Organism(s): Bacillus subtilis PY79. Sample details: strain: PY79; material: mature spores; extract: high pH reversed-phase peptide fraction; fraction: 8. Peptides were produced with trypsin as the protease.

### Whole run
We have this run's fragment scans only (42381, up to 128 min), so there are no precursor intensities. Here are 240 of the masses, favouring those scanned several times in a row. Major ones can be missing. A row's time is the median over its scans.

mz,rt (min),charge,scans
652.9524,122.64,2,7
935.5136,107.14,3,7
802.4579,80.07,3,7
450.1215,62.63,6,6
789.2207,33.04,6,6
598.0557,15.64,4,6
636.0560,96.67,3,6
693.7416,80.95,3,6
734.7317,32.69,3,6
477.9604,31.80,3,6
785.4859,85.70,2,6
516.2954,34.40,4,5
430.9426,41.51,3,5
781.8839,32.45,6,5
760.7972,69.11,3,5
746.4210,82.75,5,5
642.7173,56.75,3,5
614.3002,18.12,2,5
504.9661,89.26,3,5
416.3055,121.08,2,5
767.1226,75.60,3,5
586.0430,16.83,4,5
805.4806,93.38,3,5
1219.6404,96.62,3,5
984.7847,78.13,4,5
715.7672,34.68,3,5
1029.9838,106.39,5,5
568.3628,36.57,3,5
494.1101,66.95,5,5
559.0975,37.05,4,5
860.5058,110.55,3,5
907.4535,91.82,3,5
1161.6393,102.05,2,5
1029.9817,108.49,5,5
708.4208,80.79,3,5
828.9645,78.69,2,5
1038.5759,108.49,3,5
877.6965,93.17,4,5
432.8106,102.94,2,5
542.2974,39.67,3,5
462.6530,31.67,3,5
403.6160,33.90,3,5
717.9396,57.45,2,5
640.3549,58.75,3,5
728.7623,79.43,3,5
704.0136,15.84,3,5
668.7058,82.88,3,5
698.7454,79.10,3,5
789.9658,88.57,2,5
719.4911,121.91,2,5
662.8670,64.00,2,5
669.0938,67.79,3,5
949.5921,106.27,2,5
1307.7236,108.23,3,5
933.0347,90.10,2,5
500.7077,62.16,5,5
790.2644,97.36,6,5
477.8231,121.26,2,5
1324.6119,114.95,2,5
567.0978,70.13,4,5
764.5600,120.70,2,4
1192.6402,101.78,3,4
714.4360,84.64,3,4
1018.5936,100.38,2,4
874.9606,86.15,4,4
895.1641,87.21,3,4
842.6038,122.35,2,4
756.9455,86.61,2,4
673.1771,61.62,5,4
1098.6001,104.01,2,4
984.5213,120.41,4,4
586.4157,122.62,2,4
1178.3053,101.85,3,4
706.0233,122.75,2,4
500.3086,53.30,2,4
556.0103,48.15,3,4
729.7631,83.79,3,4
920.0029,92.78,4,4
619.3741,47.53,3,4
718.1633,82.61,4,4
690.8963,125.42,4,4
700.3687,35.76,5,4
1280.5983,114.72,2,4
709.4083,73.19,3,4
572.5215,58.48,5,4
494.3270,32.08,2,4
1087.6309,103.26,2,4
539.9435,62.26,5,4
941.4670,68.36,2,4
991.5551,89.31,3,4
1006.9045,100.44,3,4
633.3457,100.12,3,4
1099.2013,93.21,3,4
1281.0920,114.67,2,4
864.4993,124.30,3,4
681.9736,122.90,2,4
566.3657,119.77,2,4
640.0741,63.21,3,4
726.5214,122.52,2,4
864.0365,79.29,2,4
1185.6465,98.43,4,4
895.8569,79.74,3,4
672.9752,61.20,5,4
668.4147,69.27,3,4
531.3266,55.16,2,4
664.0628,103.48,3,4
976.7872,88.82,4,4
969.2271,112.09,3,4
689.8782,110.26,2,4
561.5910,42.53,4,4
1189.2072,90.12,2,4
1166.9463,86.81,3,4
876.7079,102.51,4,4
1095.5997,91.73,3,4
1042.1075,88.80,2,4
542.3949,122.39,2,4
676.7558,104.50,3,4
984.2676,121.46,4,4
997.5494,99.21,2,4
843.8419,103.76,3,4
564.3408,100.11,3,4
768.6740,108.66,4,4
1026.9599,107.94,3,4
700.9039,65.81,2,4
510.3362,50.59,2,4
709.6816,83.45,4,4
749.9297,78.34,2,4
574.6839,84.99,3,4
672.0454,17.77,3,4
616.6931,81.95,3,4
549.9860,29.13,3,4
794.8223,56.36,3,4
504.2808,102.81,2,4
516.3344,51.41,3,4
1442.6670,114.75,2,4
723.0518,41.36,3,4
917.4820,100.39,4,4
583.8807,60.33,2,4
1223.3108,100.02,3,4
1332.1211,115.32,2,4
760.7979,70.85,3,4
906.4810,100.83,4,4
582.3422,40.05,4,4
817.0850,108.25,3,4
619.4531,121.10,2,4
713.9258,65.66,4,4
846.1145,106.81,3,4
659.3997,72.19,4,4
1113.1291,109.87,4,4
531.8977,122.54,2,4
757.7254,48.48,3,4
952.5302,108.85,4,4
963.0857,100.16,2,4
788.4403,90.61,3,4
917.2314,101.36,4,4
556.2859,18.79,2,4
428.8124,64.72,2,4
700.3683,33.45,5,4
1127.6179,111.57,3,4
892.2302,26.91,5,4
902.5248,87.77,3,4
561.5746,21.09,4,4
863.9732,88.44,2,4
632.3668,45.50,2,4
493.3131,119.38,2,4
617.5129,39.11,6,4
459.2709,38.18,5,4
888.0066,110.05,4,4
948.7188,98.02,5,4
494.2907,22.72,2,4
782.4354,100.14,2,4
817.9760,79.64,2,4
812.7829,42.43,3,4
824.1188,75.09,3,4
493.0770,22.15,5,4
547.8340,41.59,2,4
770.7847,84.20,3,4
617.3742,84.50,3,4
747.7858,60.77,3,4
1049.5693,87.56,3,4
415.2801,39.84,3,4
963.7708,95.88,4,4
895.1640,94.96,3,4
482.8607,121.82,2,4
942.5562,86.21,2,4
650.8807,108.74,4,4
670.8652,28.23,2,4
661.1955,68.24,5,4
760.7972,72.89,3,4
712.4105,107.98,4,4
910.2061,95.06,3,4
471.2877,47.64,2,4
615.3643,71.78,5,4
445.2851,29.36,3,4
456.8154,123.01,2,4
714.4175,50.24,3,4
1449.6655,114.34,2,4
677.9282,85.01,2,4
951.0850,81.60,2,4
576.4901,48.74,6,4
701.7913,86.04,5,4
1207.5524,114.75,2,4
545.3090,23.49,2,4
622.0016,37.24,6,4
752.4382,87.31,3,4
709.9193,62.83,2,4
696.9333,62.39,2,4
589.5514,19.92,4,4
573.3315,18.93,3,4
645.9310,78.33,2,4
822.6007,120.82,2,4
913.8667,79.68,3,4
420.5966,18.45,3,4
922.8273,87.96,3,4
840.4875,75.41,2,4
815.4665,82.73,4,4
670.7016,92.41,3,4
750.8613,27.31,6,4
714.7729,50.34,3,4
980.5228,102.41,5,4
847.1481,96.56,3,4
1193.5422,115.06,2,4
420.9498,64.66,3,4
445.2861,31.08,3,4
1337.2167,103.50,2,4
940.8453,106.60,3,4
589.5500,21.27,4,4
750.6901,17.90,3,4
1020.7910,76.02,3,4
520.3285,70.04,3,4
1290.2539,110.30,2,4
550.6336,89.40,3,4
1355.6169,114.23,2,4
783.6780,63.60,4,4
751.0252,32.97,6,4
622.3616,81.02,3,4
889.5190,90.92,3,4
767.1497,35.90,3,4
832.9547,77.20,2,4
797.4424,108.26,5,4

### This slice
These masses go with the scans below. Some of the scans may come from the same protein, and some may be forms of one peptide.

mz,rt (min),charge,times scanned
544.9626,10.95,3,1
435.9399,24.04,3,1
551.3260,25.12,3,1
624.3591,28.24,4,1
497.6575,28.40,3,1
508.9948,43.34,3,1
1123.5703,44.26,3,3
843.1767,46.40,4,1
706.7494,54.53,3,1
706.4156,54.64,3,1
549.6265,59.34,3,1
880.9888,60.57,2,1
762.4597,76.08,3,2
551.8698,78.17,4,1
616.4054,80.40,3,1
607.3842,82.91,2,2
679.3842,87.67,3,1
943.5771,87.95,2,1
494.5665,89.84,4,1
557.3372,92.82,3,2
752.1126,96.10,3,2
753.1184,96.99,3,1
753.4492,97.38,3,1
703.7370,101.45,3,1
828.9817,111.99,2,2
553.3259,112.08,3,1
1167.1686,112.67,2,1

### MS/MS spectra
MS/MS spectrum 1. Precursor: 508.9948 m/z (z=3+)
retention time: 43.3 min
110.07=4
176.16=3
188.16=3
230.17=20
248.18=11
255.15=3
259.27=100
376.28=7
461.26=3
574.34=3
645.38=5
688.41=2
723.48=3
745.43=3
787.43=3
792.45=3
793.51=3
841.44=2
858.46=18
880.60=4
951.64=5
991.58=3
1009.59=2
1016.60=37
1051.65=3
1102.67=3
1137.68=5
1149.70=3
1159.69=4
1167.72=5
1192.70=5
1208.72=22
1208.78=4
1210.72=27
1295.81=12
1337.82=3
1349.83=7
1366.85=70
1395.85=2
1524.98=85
Candidate peptides: {"(tmt)-SGSLAFK(tmt)K(tmt)": "probable"}
From: Chaperone protein HtpG (htpG, P46208)
Annotated peaks: 1524.98 is prec; 230.17 is whole tag; 376.28 is y1; 951.64 is y4; 645.38 is b5; 1208.78 is y7; 880.60 is y3; 461.26 is b3; 1149.70 is b7; 574.34 is b4; 792.45 is b6

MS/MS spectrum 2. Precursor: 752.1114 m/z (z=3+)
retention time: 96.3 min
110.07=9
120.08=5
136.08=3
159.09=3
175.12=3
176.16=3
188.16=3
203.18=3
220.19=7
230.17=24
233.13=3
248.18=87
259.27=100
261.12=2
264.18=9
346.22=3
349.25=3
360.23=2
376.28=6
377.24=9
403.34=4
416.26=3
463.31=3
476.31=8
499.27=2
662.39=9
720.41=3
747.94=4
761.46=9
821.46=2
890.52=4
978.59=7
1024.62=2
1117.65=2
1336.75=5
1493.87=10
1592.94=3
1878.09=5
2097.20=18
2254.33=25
Candidate peptides: {"(tmt)-FVWVPYVRPGFTLSK(tmt)": "secure"}
From: Uncharacterized oxidoreductase YuxG (yuxG, P40747)
Annotated peaks: 2254.33 is prec; 230.17 is whole tag; 1493.87 is y11; 761.46 is b4; 662.39 is b3; 377.24 is b1; 476.31 is b2; 978.59 is y7; 376.28 is y1; 1878.09 is y14; 120.08 is imm. F; 136.08 is imm. Y; 463.31 is y2; 1592.94 is y12; 349.25 is a1; 159.09 is imm. W; 1117.65 is y8-NH3

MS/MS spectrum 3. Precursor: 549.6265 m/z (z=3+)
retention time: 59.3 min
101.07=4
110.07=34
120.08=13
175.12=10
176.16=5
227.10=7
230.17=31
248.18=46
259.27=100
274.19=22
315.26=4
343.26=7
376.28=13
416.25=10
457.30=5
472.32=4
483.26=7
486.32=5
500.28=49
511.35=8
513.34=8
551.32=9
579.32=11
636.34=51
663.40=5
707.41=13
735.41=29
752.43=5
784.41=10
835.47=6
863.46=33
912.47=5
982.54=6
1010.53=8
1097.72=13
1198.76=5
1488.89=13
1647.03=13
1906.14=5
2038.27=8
Candidate peptides: {"(tmt)-WYGVQFHPEVR": "secure"}
From: GMP synthase [glutamine-hydrolyzing] (guaA, P29727)
Annotated peaks: 636.34 is b3; 500.28 is y4; 110.07 is imm. H; 863.46 is b5; 230.17 is whole tag; 735.41 is b4; 274.19 is y2; 120.08 is imm. F; 707.41 is a4; 579.32 is b2; 175.12 is y1; 416.25 is b1; 784.41 is y6; 551.32 is a2; 1010.53 is b6; 483.26 is y4-NH3; 227.10 is internal PE; 982.54 is a6; 835.47 is a5; 912.47 is y7; 101.07 is imm. Q

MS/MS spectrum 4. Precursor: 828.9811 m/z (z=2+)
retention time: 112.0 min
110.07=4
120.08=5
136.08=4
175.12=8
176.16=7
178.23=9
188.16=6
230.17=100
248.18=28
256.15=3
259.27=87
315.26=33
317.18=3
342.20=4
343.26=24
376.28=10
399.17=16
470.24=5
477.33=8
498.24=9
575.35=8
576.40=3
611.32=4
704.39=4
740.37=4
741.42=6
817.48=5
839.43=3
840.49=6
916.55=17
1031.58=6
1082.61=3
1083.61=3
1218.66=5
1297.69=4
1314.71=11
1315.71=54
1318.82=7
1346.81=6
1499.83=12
Candidate peptides: {"(tmt)-IPWDVLEVISTR": "secure"}
From: GMP synthase [glutamine-hydrolyzing] (guaA, P29727)
Annotated peaks: 230.17 is whole tag; 315.26 is a1; 343.26 is b1; 916.55 is y8; 399.17 is internal PWD; 1314.71 is y11; 498.24 is internal PWDV; 175.12 is y1; 575.35 is y5; 1031.58 is y9; 741.42 is b4; 840.49 is b5; 817.48 is y7; 1297.69 is y11-NH3; 704.39 is y6; 611.32 is internal PWDVL; 740.37 is internal PWDVLE; 342.20 is internal VLE; 1083.61 is b7 isotope; 1082.61 is b7

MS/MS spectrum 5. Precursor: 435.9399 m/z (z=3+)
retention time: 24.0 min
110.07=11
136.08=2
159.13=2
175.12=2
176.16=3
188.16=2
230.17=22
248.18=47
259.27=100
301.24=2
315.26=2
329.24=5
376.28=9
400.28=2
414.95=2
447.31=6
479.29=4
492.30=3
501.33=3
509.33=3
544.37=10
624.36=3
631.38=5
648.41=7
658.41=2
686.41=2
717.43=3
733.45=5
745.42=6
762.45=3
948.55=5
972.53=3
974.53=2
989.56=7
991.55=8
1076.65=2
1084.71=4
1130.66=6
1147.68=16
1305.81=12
Candidate peptides: {"(tmt)-VYRNPAK(tmt)": "secure"}
From: Stage V sporulation protein AF (spoVAF, P31845)
Annotated peaks: 230.17 is whole tag; 1305.81 is prec; 544.37 is y3; 376.28 is y1; 648.41 is b3; 447.31 is y2; 745.42 is b4-NH3; 329.24 is b1; 631.38 is b3-NH3; 492.30 is b2; 762.45 is b4; 136.08 is imm. Y; 658.41 is y4; 301.24 is a1

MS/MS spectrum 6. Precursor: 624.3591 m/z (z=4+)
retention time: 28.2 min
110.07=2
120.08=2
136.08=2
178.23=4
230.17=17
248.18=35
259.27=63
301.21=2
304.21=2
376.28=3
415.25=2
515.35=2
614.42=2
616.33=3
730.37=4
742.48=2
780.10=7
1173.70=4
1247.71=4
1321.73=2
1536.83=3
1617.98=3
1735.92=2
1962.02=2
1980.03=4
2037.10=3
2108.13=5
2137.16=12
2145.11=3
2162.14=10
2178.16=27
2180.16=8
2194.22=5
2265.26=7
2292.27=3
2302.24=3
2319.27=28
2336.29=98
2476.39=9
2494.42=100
Candidate peptides: {"(tmt)-ANSNNFSK(tmt)TNAQQVRK(tmt)": "probable"}
From: Small, acid-soluble spore protein gamma-type (sspE, P07784)
Annotated peaks: 2494.42 is prec; 230.17 is whole tag; 2194.22 is y15; 1173.70 is y8; 1247.71 is prec++; 730.37 is b5; 616.33 is b4; 376.28 is y1; 1536.83 is b10; 1617.98 is y10; 1735.92 is b12; 614.42 is y3-NH3; 120.08 is imm. F; 1321.73 is b8; 415.25 is b2; 742.48 is y4-NH3; 515.35 is y2-NH3; 301.21 is b1

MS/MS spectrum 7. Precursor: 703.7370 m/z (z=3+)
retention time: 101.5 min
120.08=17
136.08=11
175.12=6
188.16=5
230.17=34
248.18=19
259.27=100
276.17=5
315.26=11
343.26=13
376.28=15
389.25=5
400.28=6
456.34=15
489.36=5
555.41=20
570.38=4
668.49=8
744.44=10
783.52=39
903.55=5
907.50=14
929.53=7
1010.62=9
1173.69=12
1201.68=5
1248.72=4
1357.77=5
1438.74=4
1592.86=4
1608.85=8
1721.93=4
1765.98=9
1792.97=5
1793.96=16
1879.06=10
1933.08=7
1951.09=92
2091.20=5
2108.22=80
Candidate peptides: {"(tmt)-ILVLDFGSQYNQLITR": "secure"}
From: GMP synthase [glutamine-hydrolyzing] (guaA, P29727)
Annotated peaks: 783.52 is b5; 230.17 is whole tag; 555.41 is b3; 120.08 is imm. F; 456.34 is b2; 907.50 is y7; 343.26 is b1; 136.08 is imm. Y; 315.26 is a1; 744.44 is y6; 668.49 is b4; 175.12 is y1; 276.17 is y2; 389.25 is y3

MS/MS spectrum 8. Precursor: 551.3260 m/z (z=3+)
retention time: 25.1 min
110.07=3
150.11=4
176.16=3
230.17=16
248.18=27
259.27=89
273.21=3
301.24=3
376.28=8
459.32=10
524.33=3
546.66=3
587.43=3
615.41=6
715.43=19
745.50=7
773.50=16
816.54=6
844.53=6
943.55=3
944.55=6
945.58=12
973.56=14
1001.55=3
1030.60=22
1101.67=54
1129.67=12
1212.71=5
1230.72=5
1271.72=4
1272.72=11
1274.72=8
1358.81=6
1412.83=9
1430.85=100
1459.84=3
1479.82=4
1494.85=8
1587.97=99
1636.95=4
Candidate peptides: {"(tmt)-K(tmt)GEAEGVM(ox)K(tmt)": "probable"}
From: GMP synthase [glutamine-hydrolyzing] (guaA, P29727)
Annotated peaks: 1101.67 is a7; 1030.60 is b6; 773.50 is b3; 230.17 is whole tag; 1129.67 is b7; 459.32 is y2-CH4SO; 376.28 is y1; 745.50 is a3; 615.41 is y4-CH4SO; 844.53 is b4; 816.54 is a4; 1212.71 is b8-CH4SO; 1001.55 is y8-CH4SO; 587.43 is b1

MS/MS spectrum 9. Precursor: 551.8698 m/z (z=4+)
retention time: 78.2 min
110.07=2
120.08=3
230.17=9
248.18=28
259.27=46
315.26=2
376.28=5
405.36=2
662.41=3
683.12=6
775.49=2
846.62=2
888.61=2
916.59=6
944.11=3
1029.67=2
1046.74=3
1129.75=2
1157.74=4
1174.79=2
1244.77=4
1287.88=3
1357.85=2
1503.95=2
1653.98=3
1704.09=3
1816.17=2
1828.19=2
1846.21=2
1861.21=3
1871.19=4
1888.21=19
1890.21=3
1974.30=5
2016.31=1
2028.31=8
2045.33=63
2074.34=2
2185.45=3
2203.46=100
Candidate peptides: {"(tmt)-IK(tmt)SELQSLLK(tmt)K(tmt) selected as M+1": "probable"}
From: Chaperone protein HtpG (htpG, P46208)
Annotated peaks: 2203.46 is prec; 230.17 is whole tag; 916.59 is b4; 376.28 is y1; 1157.74 is b6; 1244.77 is b7; 1861.21 is y10; 1046.74 is y5; 1287.88 is y7; 1029.67 is b5; 1357.85 is b8; 1174.79 is y6; 1828.19 is b10; 315.26 is a1; 1503.95 is y9; 846.62 is y3

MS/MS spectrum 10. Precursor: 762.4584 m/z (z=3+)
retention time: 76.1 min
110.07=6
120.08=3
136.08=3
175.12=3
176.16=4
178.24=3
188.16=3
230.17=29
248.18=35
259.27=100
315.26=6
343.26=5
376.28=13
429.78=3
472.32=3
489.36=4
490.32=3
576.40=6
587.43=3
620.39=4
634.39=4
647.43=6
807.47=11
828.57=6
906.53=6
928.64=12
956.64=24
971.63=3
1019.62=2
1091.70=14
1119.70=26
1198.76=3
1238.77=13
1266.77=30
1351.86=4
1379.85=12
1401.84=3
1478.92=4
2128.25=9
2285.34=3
Candidate peptides: {"(tmt)-LK(tmt)QQYFLVC(cam)ASLK(tmt)": "secure"}
From: Glycogen phosphorylase (glgP, P39123)
Annotated peaks: 1266.77 is b6; 230.17 is whole tag; 1119.70 is b5; 956.64 is b4; 1091.70 is a5; 376.28 is y1; 1238.77 is a6; 1379.85 is b7; 928.64 is a4; 807.47 is y5; 647.43 is y4; 576.40 is y3; 828.57 is b3; 906.53 is y6; 315.26 is a1; 343.26 is b1; 489.36 is y2; 1478.92 is b8; 1351.86 is a7; 120.08 is imm. F; 136.08 is imm. Y; 1019.62 is y7

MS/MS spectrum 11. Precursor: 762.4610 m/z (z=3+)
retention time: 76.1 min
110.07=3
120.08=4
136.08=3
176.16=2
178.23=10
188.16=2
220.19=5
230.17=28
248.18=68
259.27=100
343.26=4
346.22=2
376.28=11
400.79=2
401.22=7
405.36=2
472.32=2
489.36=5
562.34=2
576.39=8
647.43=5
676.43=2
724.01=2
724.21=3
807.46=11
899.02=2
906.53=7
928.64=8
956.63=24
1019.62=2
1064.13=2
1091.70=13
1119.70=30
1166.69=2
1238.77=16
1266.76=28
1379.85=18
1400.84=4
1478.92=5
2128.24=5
The same precursor as scan 10 and at about the same time. The peaks in common include scan 10's b8, y1, y2, y3, y4, y5, y6 and y7.
Candidate peptides: {"(tmt)-LK(tmt)QQYFLVC(cam)ASLK(tmt)": "secure"}
From: Glycogen phosphorylase (glgP, P39123)
Annotated peaks: 1119.70 is b5; 1266.76 is b6; 230.17 is whole tag; 956.63 is b4; 1379.85 is b7; 1238.77 is a6; 1091.70 is a5; 376.28 is y1; 807.46 is y5; 928.64 is a4; 576.39 is y3; 906.53 is y6; 1478.92 is b8; 647.43 is y4; 489.36 is y2; 343.26 is b1; 120.08 is imm. F; 136.08 is imm. Y; 1019.62 is y7; 1166.69 is y8; 899.02 is b11++

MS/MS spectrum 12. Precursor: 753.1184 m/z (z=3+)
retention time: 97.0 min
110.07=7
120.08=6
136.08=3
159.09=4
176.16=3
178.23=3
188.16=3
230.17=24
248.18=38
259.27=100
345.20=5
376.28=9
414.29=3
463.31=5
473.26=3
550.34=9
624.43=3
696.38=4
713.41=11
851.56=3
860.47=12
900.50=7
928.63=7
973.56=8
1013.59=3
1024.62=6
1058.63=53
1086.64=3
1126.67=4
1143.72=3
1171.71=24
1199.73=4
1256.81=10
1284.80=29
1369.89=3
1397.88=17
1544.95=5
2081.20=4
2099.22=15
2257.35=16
Candidate peptides: {"(tmt)-DQLK(tmt)DLLLFYSSK(tmt)": "secure"}
From: Chaperone protein HtpG (htpG, P46208)
Annotated peaks: 1058.63 is b5; 1284.80 is b7; 230.17 is whole tag; 1171.71 is b6; 1397.88 is b8; 2257.35 is prec; 860.47 is y5; 713.41 is y4; 1256.81 is a7; 550.34 is y3; 376.28 is y1; 973.56 is y6; 120.08 is imm. F; 463.31 is y2; 1544.95 is b9; 345.20 is b1; 1199.73 is y8; 696.38 is y4-NH3; 136.08 is imm. Y; 473.26 is b2; 1369.89 is a8; 1086.64 is y7; 1143.72 is a6

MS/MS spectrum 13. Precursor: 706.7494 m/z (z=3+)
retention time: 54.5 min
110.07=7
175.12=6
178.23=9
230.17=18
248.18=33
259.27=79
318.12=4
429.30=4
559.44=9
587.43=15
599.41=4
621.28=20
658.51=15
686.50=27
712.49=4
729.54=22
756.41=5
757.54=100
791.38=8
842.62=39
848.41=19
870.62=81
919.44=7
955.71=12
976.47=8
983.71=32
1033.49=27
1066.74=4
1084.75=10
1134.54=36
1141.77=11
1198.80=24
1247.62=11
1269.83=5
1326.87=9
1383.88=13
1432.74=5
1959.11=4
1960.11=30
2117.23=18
Candidate peptides: {"(tmt)-K(tmt)VALITGGAGGIGSAAC(cam)R selected as M+1": "secure"}
From: Uncharacterized oxidoreductase YuxG (yuxG, P40747)
Annotated peaks: 757.54 is b3; 870.62 is b4; 842.62 is a4; 1134.54 is y13; 983.71 is b5; 1033.49 is y12; 686.50 is b2; 1198.80 is b8; 729.54 is a3; 621.28 is y6; 848.41 is y9; 230.17 is whole tag; 2117.23 is prec; 658.51 is a2; 587.43 is b1; 1383.88 is b11; 955.71 is a5; 1141.77 is b7; 1247.62 is y14; 1084.75 is b6; 559.44 is a1; 1326.87 is b10; 791.38 is y8; 976.47 is y11; 919.44 is y10; 175.12 is y1; 1269.83 is b9; 318.12 is y2-NH3; 1066.74 is b6-H2O

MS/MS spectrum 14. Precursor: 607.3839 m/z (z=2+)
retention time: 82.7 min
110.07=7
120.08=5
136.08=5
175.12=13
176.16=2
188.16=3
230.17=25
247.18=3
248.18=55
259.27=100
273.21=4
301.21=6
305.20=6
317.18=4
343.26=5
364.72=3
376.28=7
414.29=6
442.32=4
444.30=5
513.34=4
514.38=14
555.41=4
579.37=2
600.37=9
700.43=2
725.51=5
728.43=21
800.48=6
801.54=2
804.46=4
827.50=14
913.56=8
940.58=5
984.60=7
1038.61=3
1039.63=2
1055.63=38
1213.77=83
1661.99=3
Candidate peptides: {"(tmt)-ALWQVLVR": "secure"}
From: Stage V sporulation protein AF (spoVAF, P31845)
Annotated peaks: 1213.77 is prec; 230.17 is whole tag; 728.43 is b4; 827.50 is b5; 175.12 is y1; 600.37 is b3; 913.56 is y7; 800.48 is y6; 301.21 is b1; 414.29 is b2; 940.58 is b6; 273.21 is a1; 700.43 is a4

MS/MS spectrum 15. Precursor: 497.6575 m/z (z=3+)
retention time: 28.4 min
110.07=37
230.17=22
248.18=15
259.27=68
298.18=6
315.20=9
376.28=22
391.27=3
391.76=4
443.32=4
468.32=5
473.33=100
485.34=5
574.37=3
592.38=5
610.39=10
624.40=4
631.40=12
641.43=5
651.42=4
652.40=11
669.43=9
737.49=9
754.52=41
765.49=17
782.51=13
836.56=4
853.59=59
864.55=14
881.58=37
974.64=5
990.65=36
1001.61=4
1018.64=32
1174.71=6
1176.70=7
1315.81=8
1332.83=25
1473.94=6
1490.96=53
Candidate peptides: {"(tmt)-VRPSIVHPK(tmt)": "secure"}
From: Stage V sporulation protein AF (spoVAF, P31845)
Annotated peaks: 473.33 is y2; 853.59 is a6; 1490.96 is prec; 754.52 is a5; 110.07 is imm. H; 881.58 is b6; 990.65 is a7; 1018.64 is b7; 376.28 is y1; 230.17 is whole tag; 765.49 is b5-NH3; 864.55 is b6-NH3; 782.51 is b5; 652.40 is b4-NH3; 610.39 is y3; 669.43 is b4; 298.18 is internal PSI; 468.32 is b2-NH3; 485.34 is b2; 641.43 is a4; 592.38 is y3-H2O; 391.76 is b5++; 651.42 is b4-H2O; 1001.61 is b7-NH3

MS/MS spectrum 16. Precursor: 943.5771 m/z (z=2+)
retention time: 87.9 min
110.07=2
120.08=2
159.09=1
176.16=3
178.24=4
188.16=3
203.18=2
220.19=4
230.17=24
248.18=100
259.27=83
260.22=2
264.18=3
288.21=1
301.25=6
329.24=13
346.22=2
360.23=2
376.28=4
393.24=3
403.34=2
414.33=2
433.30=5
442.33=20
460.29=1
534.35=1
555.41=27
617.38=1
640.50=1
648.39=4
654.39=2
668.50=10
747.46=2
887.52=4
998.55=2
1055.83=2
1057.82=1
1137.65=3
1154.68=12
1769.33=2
Candidate peptides: {"(tmt)-VILIPGIGM(ox)VNTGK(tmt)": "secure"}
From: Uncharacterized oxidoreductase YuxG (yuxG, P40747)
Annotated peaks: 555.41 is b3; 230.17 is whole tag; 442.33 is b2; 329.24 is b1; 1154.68 is y10-CH4SO; 668.50 is b4; 301.25 is a1; 433.30 is y2; 887.52 is y7-CH4SO; 376.28 is y1; 648.39 is y4; 414.33 is a2; 747.46 is y5; 534.35 is y3; 640.50 is a4

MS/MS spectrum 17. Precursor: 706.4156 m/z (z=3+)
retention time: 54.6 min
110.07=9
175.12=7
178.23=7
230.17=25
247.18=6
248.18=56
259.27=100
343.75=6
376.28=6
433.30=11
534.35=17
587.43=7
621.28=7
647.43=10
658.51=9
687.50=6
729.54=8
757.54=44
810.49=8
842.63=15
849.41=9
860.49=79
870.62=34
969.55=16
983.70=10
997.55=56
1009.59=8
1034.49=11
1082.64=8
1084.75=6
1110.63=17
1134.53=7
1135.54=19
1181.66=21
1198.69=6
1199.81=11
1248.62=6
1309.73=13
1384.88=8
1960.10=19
Candidate peptides: {"(tmt)-K(tmt)VALITGGAGGIGSAAC(cam)R": "probable"}
From: Uncharacterized oxidoreductase YuxG (yuxG, P40747)
Annotated peaks: 757.54 is b3; 870.62 is b4; 230.17 is whole tag; 842.63 is a4; 983.70 is b5; 658.51 is a2; 729.54 is a3; 587.43 is b1; 1134.53 is y13; 621.28 is y6; 175.12 is y1; 1084.75 is b6; 343.75 is b2++

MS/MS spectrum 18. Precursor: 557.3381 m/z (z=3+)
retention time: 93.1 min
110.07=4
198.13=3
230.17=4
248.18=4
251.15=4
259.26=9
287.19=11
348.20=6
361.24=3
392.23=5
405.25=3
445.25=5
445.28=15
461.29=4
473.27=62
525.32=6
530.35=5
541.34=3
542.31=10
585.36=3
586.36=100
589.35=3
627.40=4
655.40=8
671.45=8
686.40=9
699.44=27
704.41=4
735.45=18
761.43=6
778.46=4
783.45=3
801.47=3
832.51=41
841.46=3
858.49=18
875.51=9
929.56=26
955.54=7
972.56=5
Candidate peptides: unknown

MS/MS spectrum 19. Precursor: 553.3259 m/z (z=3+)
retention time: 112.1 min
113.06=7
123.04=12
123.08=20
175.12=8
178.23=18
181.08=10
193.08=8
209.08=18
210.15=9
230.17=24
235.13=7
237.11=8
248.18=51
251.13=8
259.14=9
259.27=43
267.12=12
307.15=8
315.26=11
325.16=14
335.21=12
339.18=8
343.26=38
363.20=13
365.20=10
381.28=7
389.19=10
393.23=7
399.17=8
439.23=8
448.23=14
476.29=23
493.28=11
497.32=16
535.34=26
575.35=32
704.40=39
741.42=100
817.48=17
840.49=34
Candidate peptides: {"(tmt)-IPWDVLEVISTR selected as M+1": "secure"}
From: GMP synthase [glutamine-hydrolyzing] (guaA, P29727)
Annotated peaks: 741.42 is b4; 704.40 is y6; 343.26 is b1; 840.49 is b5; 575.35 is y5; 230.17 is whole tag; 476.29 is y4; 817.48 is y7; 363.20 is y3; 315.26 is a1; 259.14 is y2-NH3; 175.12 is y1; 399.17 is internal PWD

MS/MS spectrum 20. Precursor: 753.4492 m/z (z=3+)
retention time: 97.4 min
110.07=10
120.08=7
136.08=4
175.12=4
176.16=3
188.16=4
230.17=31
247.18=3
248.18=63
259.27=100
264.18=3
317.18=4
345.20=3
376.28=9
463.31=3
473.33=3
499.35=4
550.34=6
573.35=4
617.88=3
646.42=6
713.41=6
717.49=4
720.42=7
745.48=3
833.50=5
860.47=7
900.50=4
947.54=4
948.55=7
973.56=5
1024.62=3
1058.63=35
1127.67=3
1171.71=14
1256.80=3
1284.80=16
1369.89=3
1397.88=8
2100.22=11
Candidate peptides: {"(tmt)-DQLK(tmt)DLLLFYSSK(tmt) selected as M+1": "secure"}
From: Chaperone protein HtpG (htpG, P46208)
Annotated peaks: 1058.63 is b5; 230.17 is whole tag; 1284.80 is b7; 1171.71 is b6; 376.28 is y1; 1397.88 is b8; 860.47 is y5; 120.08 is imm. F; 713.41 is y4; 550.34 is y3; 973.56 is y6; 136.08 is imm. Y; 463.31 is y2; 345.20 is b1; 1256.80 is a7; 1369.89 is a8

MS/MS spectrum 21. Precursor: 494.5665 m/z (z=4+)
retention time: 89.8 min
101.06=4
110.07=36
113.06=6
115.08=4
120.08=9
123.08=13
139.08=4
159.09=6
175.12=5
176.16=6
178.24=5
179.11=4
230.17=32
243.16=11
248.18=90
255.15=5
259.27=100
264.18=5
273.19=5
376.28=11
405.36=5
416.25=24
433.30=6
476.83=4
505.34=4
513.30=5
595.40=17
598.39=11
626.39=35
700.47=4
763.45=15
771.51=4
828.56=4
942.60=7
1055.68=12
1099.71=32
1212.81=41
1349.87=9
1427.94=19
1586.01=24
Candidate peptides: {"(tmt)-WPIHLFK(tmt)PLLPR": "secure"}
From: Glycogen phosphorylase (glgP, P39123)
Annotated peaks: 1212.81 is y8; 110.07 is imm. H; 626.39 is b3; 230.17 is whole tag; 416.25 is b1; 595.40 is y5; 763.45 is b4; 598.39 is a3; 120.08 is imm. F; 1349.87 is y9; 159.09 is imm. W; 255.15 is y2-NH3; 513.30 is b2; 175.12 is y1; 476.83 is y6++

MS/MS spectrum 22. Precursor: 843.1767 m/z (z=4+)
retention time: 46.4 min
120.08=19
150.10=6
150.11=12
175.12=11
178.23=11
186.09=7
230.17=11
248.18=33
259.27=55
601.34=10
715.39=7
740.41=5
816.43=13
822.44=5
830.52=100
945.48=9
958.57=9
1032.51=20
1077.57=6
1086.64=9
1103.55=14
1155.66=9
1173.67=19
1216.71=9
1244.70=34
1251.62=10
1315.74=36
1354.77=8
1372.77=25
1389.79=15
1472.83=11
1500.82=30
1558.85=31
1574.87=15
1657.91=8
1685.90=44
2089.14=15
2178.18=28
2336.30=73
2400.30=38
Candidate peptides: {"(tmt)-K(tmt)QN(deam)QQSAAGQGQFGTEFASETNAQQVR": "probable"}
From: Small, acid-soluble spore protein gamma-type (sspE, P07784)
Annotated peaks: 830.52 is b3; 1685.90 is b12; 1315.74 is b8; 1244.70 is b7; 1500.82 is b10; 1372.77 is b9; 1032.51 is y9; 1173.67 is b6; 120.08 is imm. F; 1103.55 is y10; 816.43 is y7; 175.12 is y1; 1472.83 is a10; 230.17 is whole tag; 601.34 is y5; 1216.71 is a7; 1086.64 is b5; 1155.66 is b6-H2O; 945.48 is y8; 958.57 is b4; 1657.91 is a12; 715.39 is y6; 186.09 is internal GQ

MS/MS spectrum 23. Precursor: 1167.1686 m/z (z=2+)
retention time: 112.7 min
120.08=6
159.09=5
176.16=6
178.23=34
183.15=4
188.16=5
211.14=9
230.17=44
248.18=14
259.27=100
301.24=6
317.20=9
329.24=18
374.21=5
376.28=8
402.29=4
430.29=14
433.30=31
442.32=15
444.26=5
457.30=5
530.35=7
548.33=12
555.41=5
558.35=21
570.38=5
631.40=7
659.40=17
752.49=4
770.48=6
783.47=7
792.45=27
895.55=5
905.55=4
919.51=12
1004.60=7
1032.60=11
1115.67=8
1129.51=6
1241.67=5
Candidate peptides: {"(tmt)-SLQTPYLWPLIPFN(deam)GK(tmt)": "secure"}
From: Stage V sporulation protein AF (spoVAF, P31845)
Annotated peaks: 230.17 is whole tag; 433.30 is y2; 792.45 is y5; 558.35 is b3; 659.40 is b4; 430.29 is b2; 548.33 is y3; 919.51 is b6; 1032.60 is b7; 317.20 is b1; 376.28 is y1; 1115.67 is y8; 1004.60 is a7; 530.35 is a3; 631.40 is a4; 120.08 is imm. F; 159.09 is imm. W; 374.21 is internal PYL; 402.29 is a2

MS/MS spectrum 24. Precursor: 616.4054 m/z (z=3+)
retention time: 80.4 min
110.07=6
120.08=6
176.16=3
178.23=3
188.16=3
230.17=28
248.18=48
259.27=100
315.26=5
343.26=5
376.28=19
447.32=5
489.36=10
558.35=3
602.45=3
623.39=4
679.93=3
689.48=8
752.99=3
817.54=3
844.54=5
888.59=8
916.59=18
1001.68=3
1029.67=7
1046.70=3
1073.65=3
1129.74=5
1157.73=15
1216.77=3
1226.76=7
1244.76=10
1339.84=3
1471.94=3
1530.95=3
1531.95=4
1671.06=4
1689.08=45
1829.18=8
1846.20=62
Candidate peptides: {"(tmt)-IK(tmt)SELQSLLK(tmt) selected as M+1": "secure"}
From: Chaperone protein HtpG (htpG, P46208)
Annotated peaks: 1846.20 is prec; 230.17 is whole tag; 376.28 is y1; 916.59 is b4; 1157.73 is b6; 489.36 is y2; 1244.76 is b7; 888.59 is a4; 689.48 is y4; 1226.76 is b7-H2O; 1029.67 is b5; 343.26 is b1; 315.26 is a1; 1129.74 is a6; 1001.68 is a5; 817.54 is y5; 1339.84 is b8-H2O; 602.45 is y3; 1216.77 is a7

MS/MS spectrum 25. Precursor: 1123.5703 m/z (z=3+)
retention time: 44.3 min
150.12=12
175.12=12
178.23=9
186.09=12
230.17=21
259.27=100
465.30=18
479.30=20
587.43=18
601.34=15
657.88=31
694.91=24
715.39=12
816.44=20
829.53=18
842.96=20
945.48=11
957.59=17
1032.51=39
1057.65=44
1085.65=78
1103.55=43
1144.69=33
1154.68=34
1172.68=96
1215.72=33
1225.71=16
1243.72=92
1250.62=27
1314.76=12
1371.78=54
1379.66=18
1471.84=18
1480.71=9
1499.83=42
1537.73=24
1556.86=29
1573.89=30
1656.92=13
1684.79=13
Relative to scan 22, the neutral mass is about 0.99 Da lighter. The peaks in common include scan 22's y1, y5, y6, y7, y8, y9 and y10. Moved by the same mass: that scan's b3 to 829.53, b4 to 957.59, b5 to 1085.65, b6 to 1172.68, b7 to 1243.72.
Candidate peptides: {"(tmt)-K(tmt)QNQQSAAGQGQFGTEFASETNAQQVR": "secure"}
From: Small, acid-soluble spore protein gamma-type (sspE, P07784)
Annotated peaks: 1172.68 is b6; 1243.72 is b7; 1085.65 is b5; 1371.78 is b9; 1057.65 is a5; 1103.55 is y10; 1499.83 is b10; 1032.51 is y9; 1154.68 is b6-H2O; 1144.69 is a6; 1215.72 is a7; 657.88 is b8++; 1556.86 is b11; 1250.62 is y11; 1537.73 is y14; 230.17 is whole tag; 842.96 is b12++; 816.44 is y7; 479.30 is b4++; 1379.66 is y12; 829.53 is b3; 587.43 is b1; 1471.84 is a10; 957.59 is b4; 1225.71 is b7-H2O; 601.34 is y5; 1684.79 is y15; 1314.76 is b8; 715.39 is y6; 186.09 is internal GQ; 175.12 is y1; 945.48 is y8; 1480.71 is y13

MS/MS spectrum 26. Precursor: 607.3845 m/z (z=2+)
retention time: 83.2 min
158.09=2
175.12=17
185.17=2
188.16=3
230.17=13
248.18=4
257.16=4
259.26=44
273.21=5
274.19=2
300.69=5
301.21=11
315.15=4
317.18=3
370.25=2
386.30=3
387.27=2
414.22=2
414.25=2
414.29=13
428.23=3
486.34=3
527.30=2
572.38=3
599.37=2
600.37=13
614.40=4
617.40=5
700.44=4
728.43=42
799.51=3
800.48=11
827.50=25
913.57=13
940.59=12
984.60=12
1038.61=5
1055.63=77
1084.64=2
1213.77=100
Same precursor as scan 14. Recurring here: that scan's b2, b3, b4, b5, b6, y1, y6 and y7.
Candidate peptides: {"(tmt)-ALWQVLVR": "secure"}
From: Stage V sporulation protein AF (spoVAF, P31845)
Annotated peaks: 1213.77 is prec; 728.43 is b4; 827.50 is b5; 175.12 is y1; 913.57 is y7; 230.17 is whole tag; 600.37 is b3; 414.29 is b2; 940.59 is b6; 301.21 is b1; 800.48 is y6; 273.21 is a1; 257.16 is y2-NH3; 700.44 is a4; 614.40 is y5; 428.23 is internal LWQ; 799.51 is a5; 486.34 is y4; 386.30 is a2; 572.38 is a3; 527.30 is internal LWQV; 370.25 is y3-NH3; 414.22 is internal WQV; 274.19 is y2; 158.09 is y1-NH3; 387.27 is y3

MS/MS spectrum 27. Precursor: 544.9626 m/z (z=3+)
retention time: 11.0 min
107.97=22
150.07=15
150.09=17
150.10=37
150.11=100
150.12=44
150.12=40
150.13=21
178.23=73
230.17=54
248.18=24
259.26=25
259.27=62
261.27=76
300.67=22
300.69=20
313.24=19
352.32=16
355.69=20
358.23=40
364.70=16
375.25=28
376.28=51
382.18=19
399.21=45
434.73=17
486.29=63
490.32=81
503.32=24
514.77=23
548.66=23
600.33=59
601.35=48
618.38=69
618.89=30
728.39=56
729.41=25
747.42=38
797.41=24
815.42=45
Candidate peptides: {"(tmt)-QQNQSAEQNK(tmt)": "secure"}
From: Small, acid-soluble spore protein gamma-type (sspE, P07784) (or a close relative)
Annotated peaks: 490.32 is y2; 618.38 is y3; 486.29 is b2; 600.33 is b3; 728.39 is b4; 230.17 is whole tag; 376.28 is y1; 601.35 is y3-NH3; 815.42 is b5; 358.23 is b1; 747.42 is y4; 729.41 is y4-H2O; 797.41 is b5-H2O

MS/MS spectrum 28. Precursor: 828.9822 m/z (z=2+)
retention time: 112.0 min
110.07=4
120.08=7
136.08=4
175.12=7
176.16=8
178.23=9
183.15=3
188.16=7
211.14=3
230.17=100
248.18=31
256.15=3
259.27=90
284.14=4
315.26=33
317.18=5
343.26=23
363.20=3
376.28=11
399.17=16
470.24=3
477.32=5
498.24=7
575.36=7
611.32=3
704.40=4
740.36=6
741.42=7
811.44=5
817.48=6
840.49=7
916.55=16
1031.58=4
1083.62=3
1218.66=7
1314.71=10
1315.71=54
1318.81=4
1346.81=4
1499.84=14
Same precursor as scan 4 and at about the same time. The peaks in common include that scan's b5, y1, y5, y6, y7, y8, y9 and y11.
Candidate peptides: {"(tmt)-IPWDVLEVISTR": "secure"}
From: GMP synthase [glutamine-hydrolyzing] (guaA, P29727)
Annotated peaks: 230.17 is whole tag; 315.26 is a1; 343.26 is b1; 916.55 is y8; 399.17 is internal PWD; 1314.71 is y11; 175.12 is y1; 498.24 is internal PWDV; 741.42 is b4; 575.36 is y5; 840.49 is b5; 740.36 is internal PWDVLE; 817.48 is y7; 1031.58 is y9; 704.40 is y6; 363.20 is y3; 611.32 is internal PWDVL

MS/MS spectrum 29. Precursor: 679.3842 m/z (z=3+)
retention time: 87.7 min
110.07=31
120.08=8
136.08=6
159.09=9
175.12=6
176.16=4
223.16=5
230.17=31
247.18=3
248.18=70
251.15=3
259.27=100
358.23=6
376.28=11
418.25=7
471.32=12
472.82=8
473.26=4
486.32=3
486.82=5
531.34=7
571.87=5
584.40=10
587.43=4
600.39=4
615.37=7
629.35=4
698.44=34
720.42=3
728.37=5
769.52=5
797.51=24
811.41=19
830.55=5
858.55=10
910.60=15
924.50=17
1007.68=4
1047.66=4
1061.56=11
Candidate peptides: {"(tmt)-QLLNVLHIM(ox)YLYNR selected as M+1": "secure"}
From: Glycogen phosphorylase (glgP, P39123)
Annotated peaks: 698.44 is b4; 230.17 is whole tag; 110.07 is imm. H; 797.51 is b5; 811.41 is y6-CH4SO; 924.50 is y7-CH4SO; 910.60 is b6; 471.32 is b2; 1061.56 is y8-CH4SO; 584.40 is b3; 358.23 is b1; 175.12 is y1; 136.08 is imm. Y; 728.37 is y5; 769.52 is a5; 1047.66 is b7

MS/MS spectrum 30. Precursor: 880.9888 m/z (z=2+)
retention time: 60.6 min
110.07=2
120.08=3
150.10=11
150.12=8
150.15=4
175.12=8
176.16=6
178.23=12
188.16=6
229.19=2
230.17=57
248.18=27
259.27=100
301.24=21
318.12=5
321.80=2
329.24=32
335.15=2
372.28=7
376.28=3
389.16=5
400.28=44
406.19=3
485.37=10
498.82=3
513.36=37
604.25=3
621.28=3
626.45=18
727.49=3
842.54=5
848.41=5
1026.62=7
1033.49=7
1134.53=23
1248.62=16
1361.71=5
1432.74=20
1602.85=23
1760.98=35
Candidate peptides: {"(tmt)-VALITGGAGGIGSAAC(cam)R selected as M+1": "secure"}
From: Uncharacterized oxidoreductase YuxG (yuxG, P40747)
Annotated peaks: 230.17 is whole tag; 400.28 is b2; 513.36 is b3; 329.24 is b1; 1134.53 is y13; 301.24 is a1; 626.45 is b4; 485.37 is a3; 175.12 is y1; 372.28 is a2; 1026.62 is b10; 1033.49 is y12; 318.12 is y2-NH3; 389.16 is y3-NH3; 848.41 is y9; 727.49 is b5; 604.25 is y6-NH3; 406.19 is y3; 621.28 is y6; 335.15 is y2

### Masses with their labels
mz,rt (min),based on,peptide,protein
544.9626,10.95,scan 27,(tmt)-QQNQSAEQNK(tmt),sspE (or a close relative)
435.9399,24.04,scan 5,(tmt)-VYRNPAK(tmt),spoVAF
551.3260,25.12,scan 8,(tmt)-K(tmt)GEAEGVM(ox)K(tmt),guaA
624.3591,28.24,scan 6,(tmt)-ANSNNFSK(tmt)TNAQQVRK(tmt),sspE
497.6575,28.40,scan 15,(tmt)-VRPSIVHPK(tmt),spoVAF
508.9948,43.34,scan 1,(tmt)-SGSLAFK(tmt)K(tmt),htpG
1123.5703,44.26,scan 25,(tmt)-K(tmt)QNQQSAAGQGQFGTEFASETNAQQVR,sspE
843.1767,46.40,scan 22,(tmt)-K(tmt)QN(deam)QQSAAGQGQFGTEFASETNAQQVR,sspE
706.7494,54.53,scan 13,(tmt)-K(tmt)VALITGGAGGIGSAAC(cam)R selected as M+1,yuxG
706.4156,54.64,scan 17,(tmt)-K(tmt)VALITGGAGGIGSAAC(cam)R,yuxG
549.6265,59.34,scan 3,(tmt)-WYGVQFHPEVR,guaA
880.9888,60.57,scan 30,(tmt)-VALITGGAGGIGSAAC(cam)R selected as M+1,yuxG
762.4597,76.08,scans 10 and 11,(tmt)-LK(tmt)QQYFLVC(cam)ASLK(tmt),glgP
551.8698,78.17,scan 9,(tmt)-IK(tmt)SELQSLLK(tmt)K(tmt) selected as M+1,htpG
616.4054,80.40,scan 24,(tmt)-IK(tmt)SELQSLLK(tmt) selected as M+1,htpG
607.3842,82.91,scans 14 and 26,(tmt)-ALWQVLVR,spoVAF
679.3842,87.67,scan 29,(tmt)-QLLNVLHIM(ox)YLYNR selected as M+1,glgP
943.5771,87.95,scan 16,(tmt)-VILIPGIGM(ox)VNTGK(tmt),yuxG
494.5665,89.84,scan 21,(tmt)-WPIHLFK(tmt)PLLPR,glgP
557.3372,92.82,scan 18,no label,-
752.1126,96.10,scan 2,(tmt)-FVWVPYVRPGFTLSK(tmt),yuxG
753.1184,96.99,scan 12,(tmt)-DQLK(tmt)DLLLFYSSK(tmt),htpG
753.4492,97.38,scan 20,(tmt)-DQLK(tmt)DLLLFYSSK(tmt) selected as M+1,htpG
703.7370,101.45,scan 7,(tmt)-ILVLDFGSQYNQLITR,guaA
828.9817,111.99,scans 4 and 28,(tmt)-IPWDVLEVISTR,guaA
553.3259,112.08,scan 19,(tmt)-IPWDVLEVISTR selected as M+1,guaA
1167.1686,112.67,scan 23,(tmt)-SLQTPYLWPLIPFN(deam)GK(tmt),spoVAF

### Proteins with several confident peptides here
- Scans 1, 9, 12, 20 and 24: 4 peptides of Chaperone protein HtpG (htpG, P46208). These scans cover residues 97-104, 361-371 and 400-412 of its 626 residues.
- Scans 2, 13, 16, 17 and 30: 4 peptides of Uncharacterized oxidoreductase YuxG (yuxG, P40747). These scans cover residues 158-172, 354-367 and 428-445 of its 689 residues.
- Scans 3, 4, 7, 8, 19 and 28: 4 peptides of GMP synthase [glutamine-hydrolyzing] (guaA, P29727). These scans cover residues 9-24, 166-176, 258-266 and 476-487 of its 513 residues.
- Scans 5, 14, 15, 23 and 26: 4 peptides of Stage V sporulation protein AF (spoVAF, P31845). These scans cover residues 11-17, 445-468 and 476-484 of its 493 residues.
- Scans 6, 22, 25 and 27: 3 peptides of Small, acid-soluble spore protein gamma-type (sspE, P07784). These scans cover residues 2-43 and 71-80 of its 84 residues. 1 of the peptides could also come from a close relative.
- Scans 10, 11, 21 and 29: 3 peptides of Glycogen phosphorylase (glgP, P39123). These scans cover residues 270-282, 356-367 and 542-555 of its 798 residues.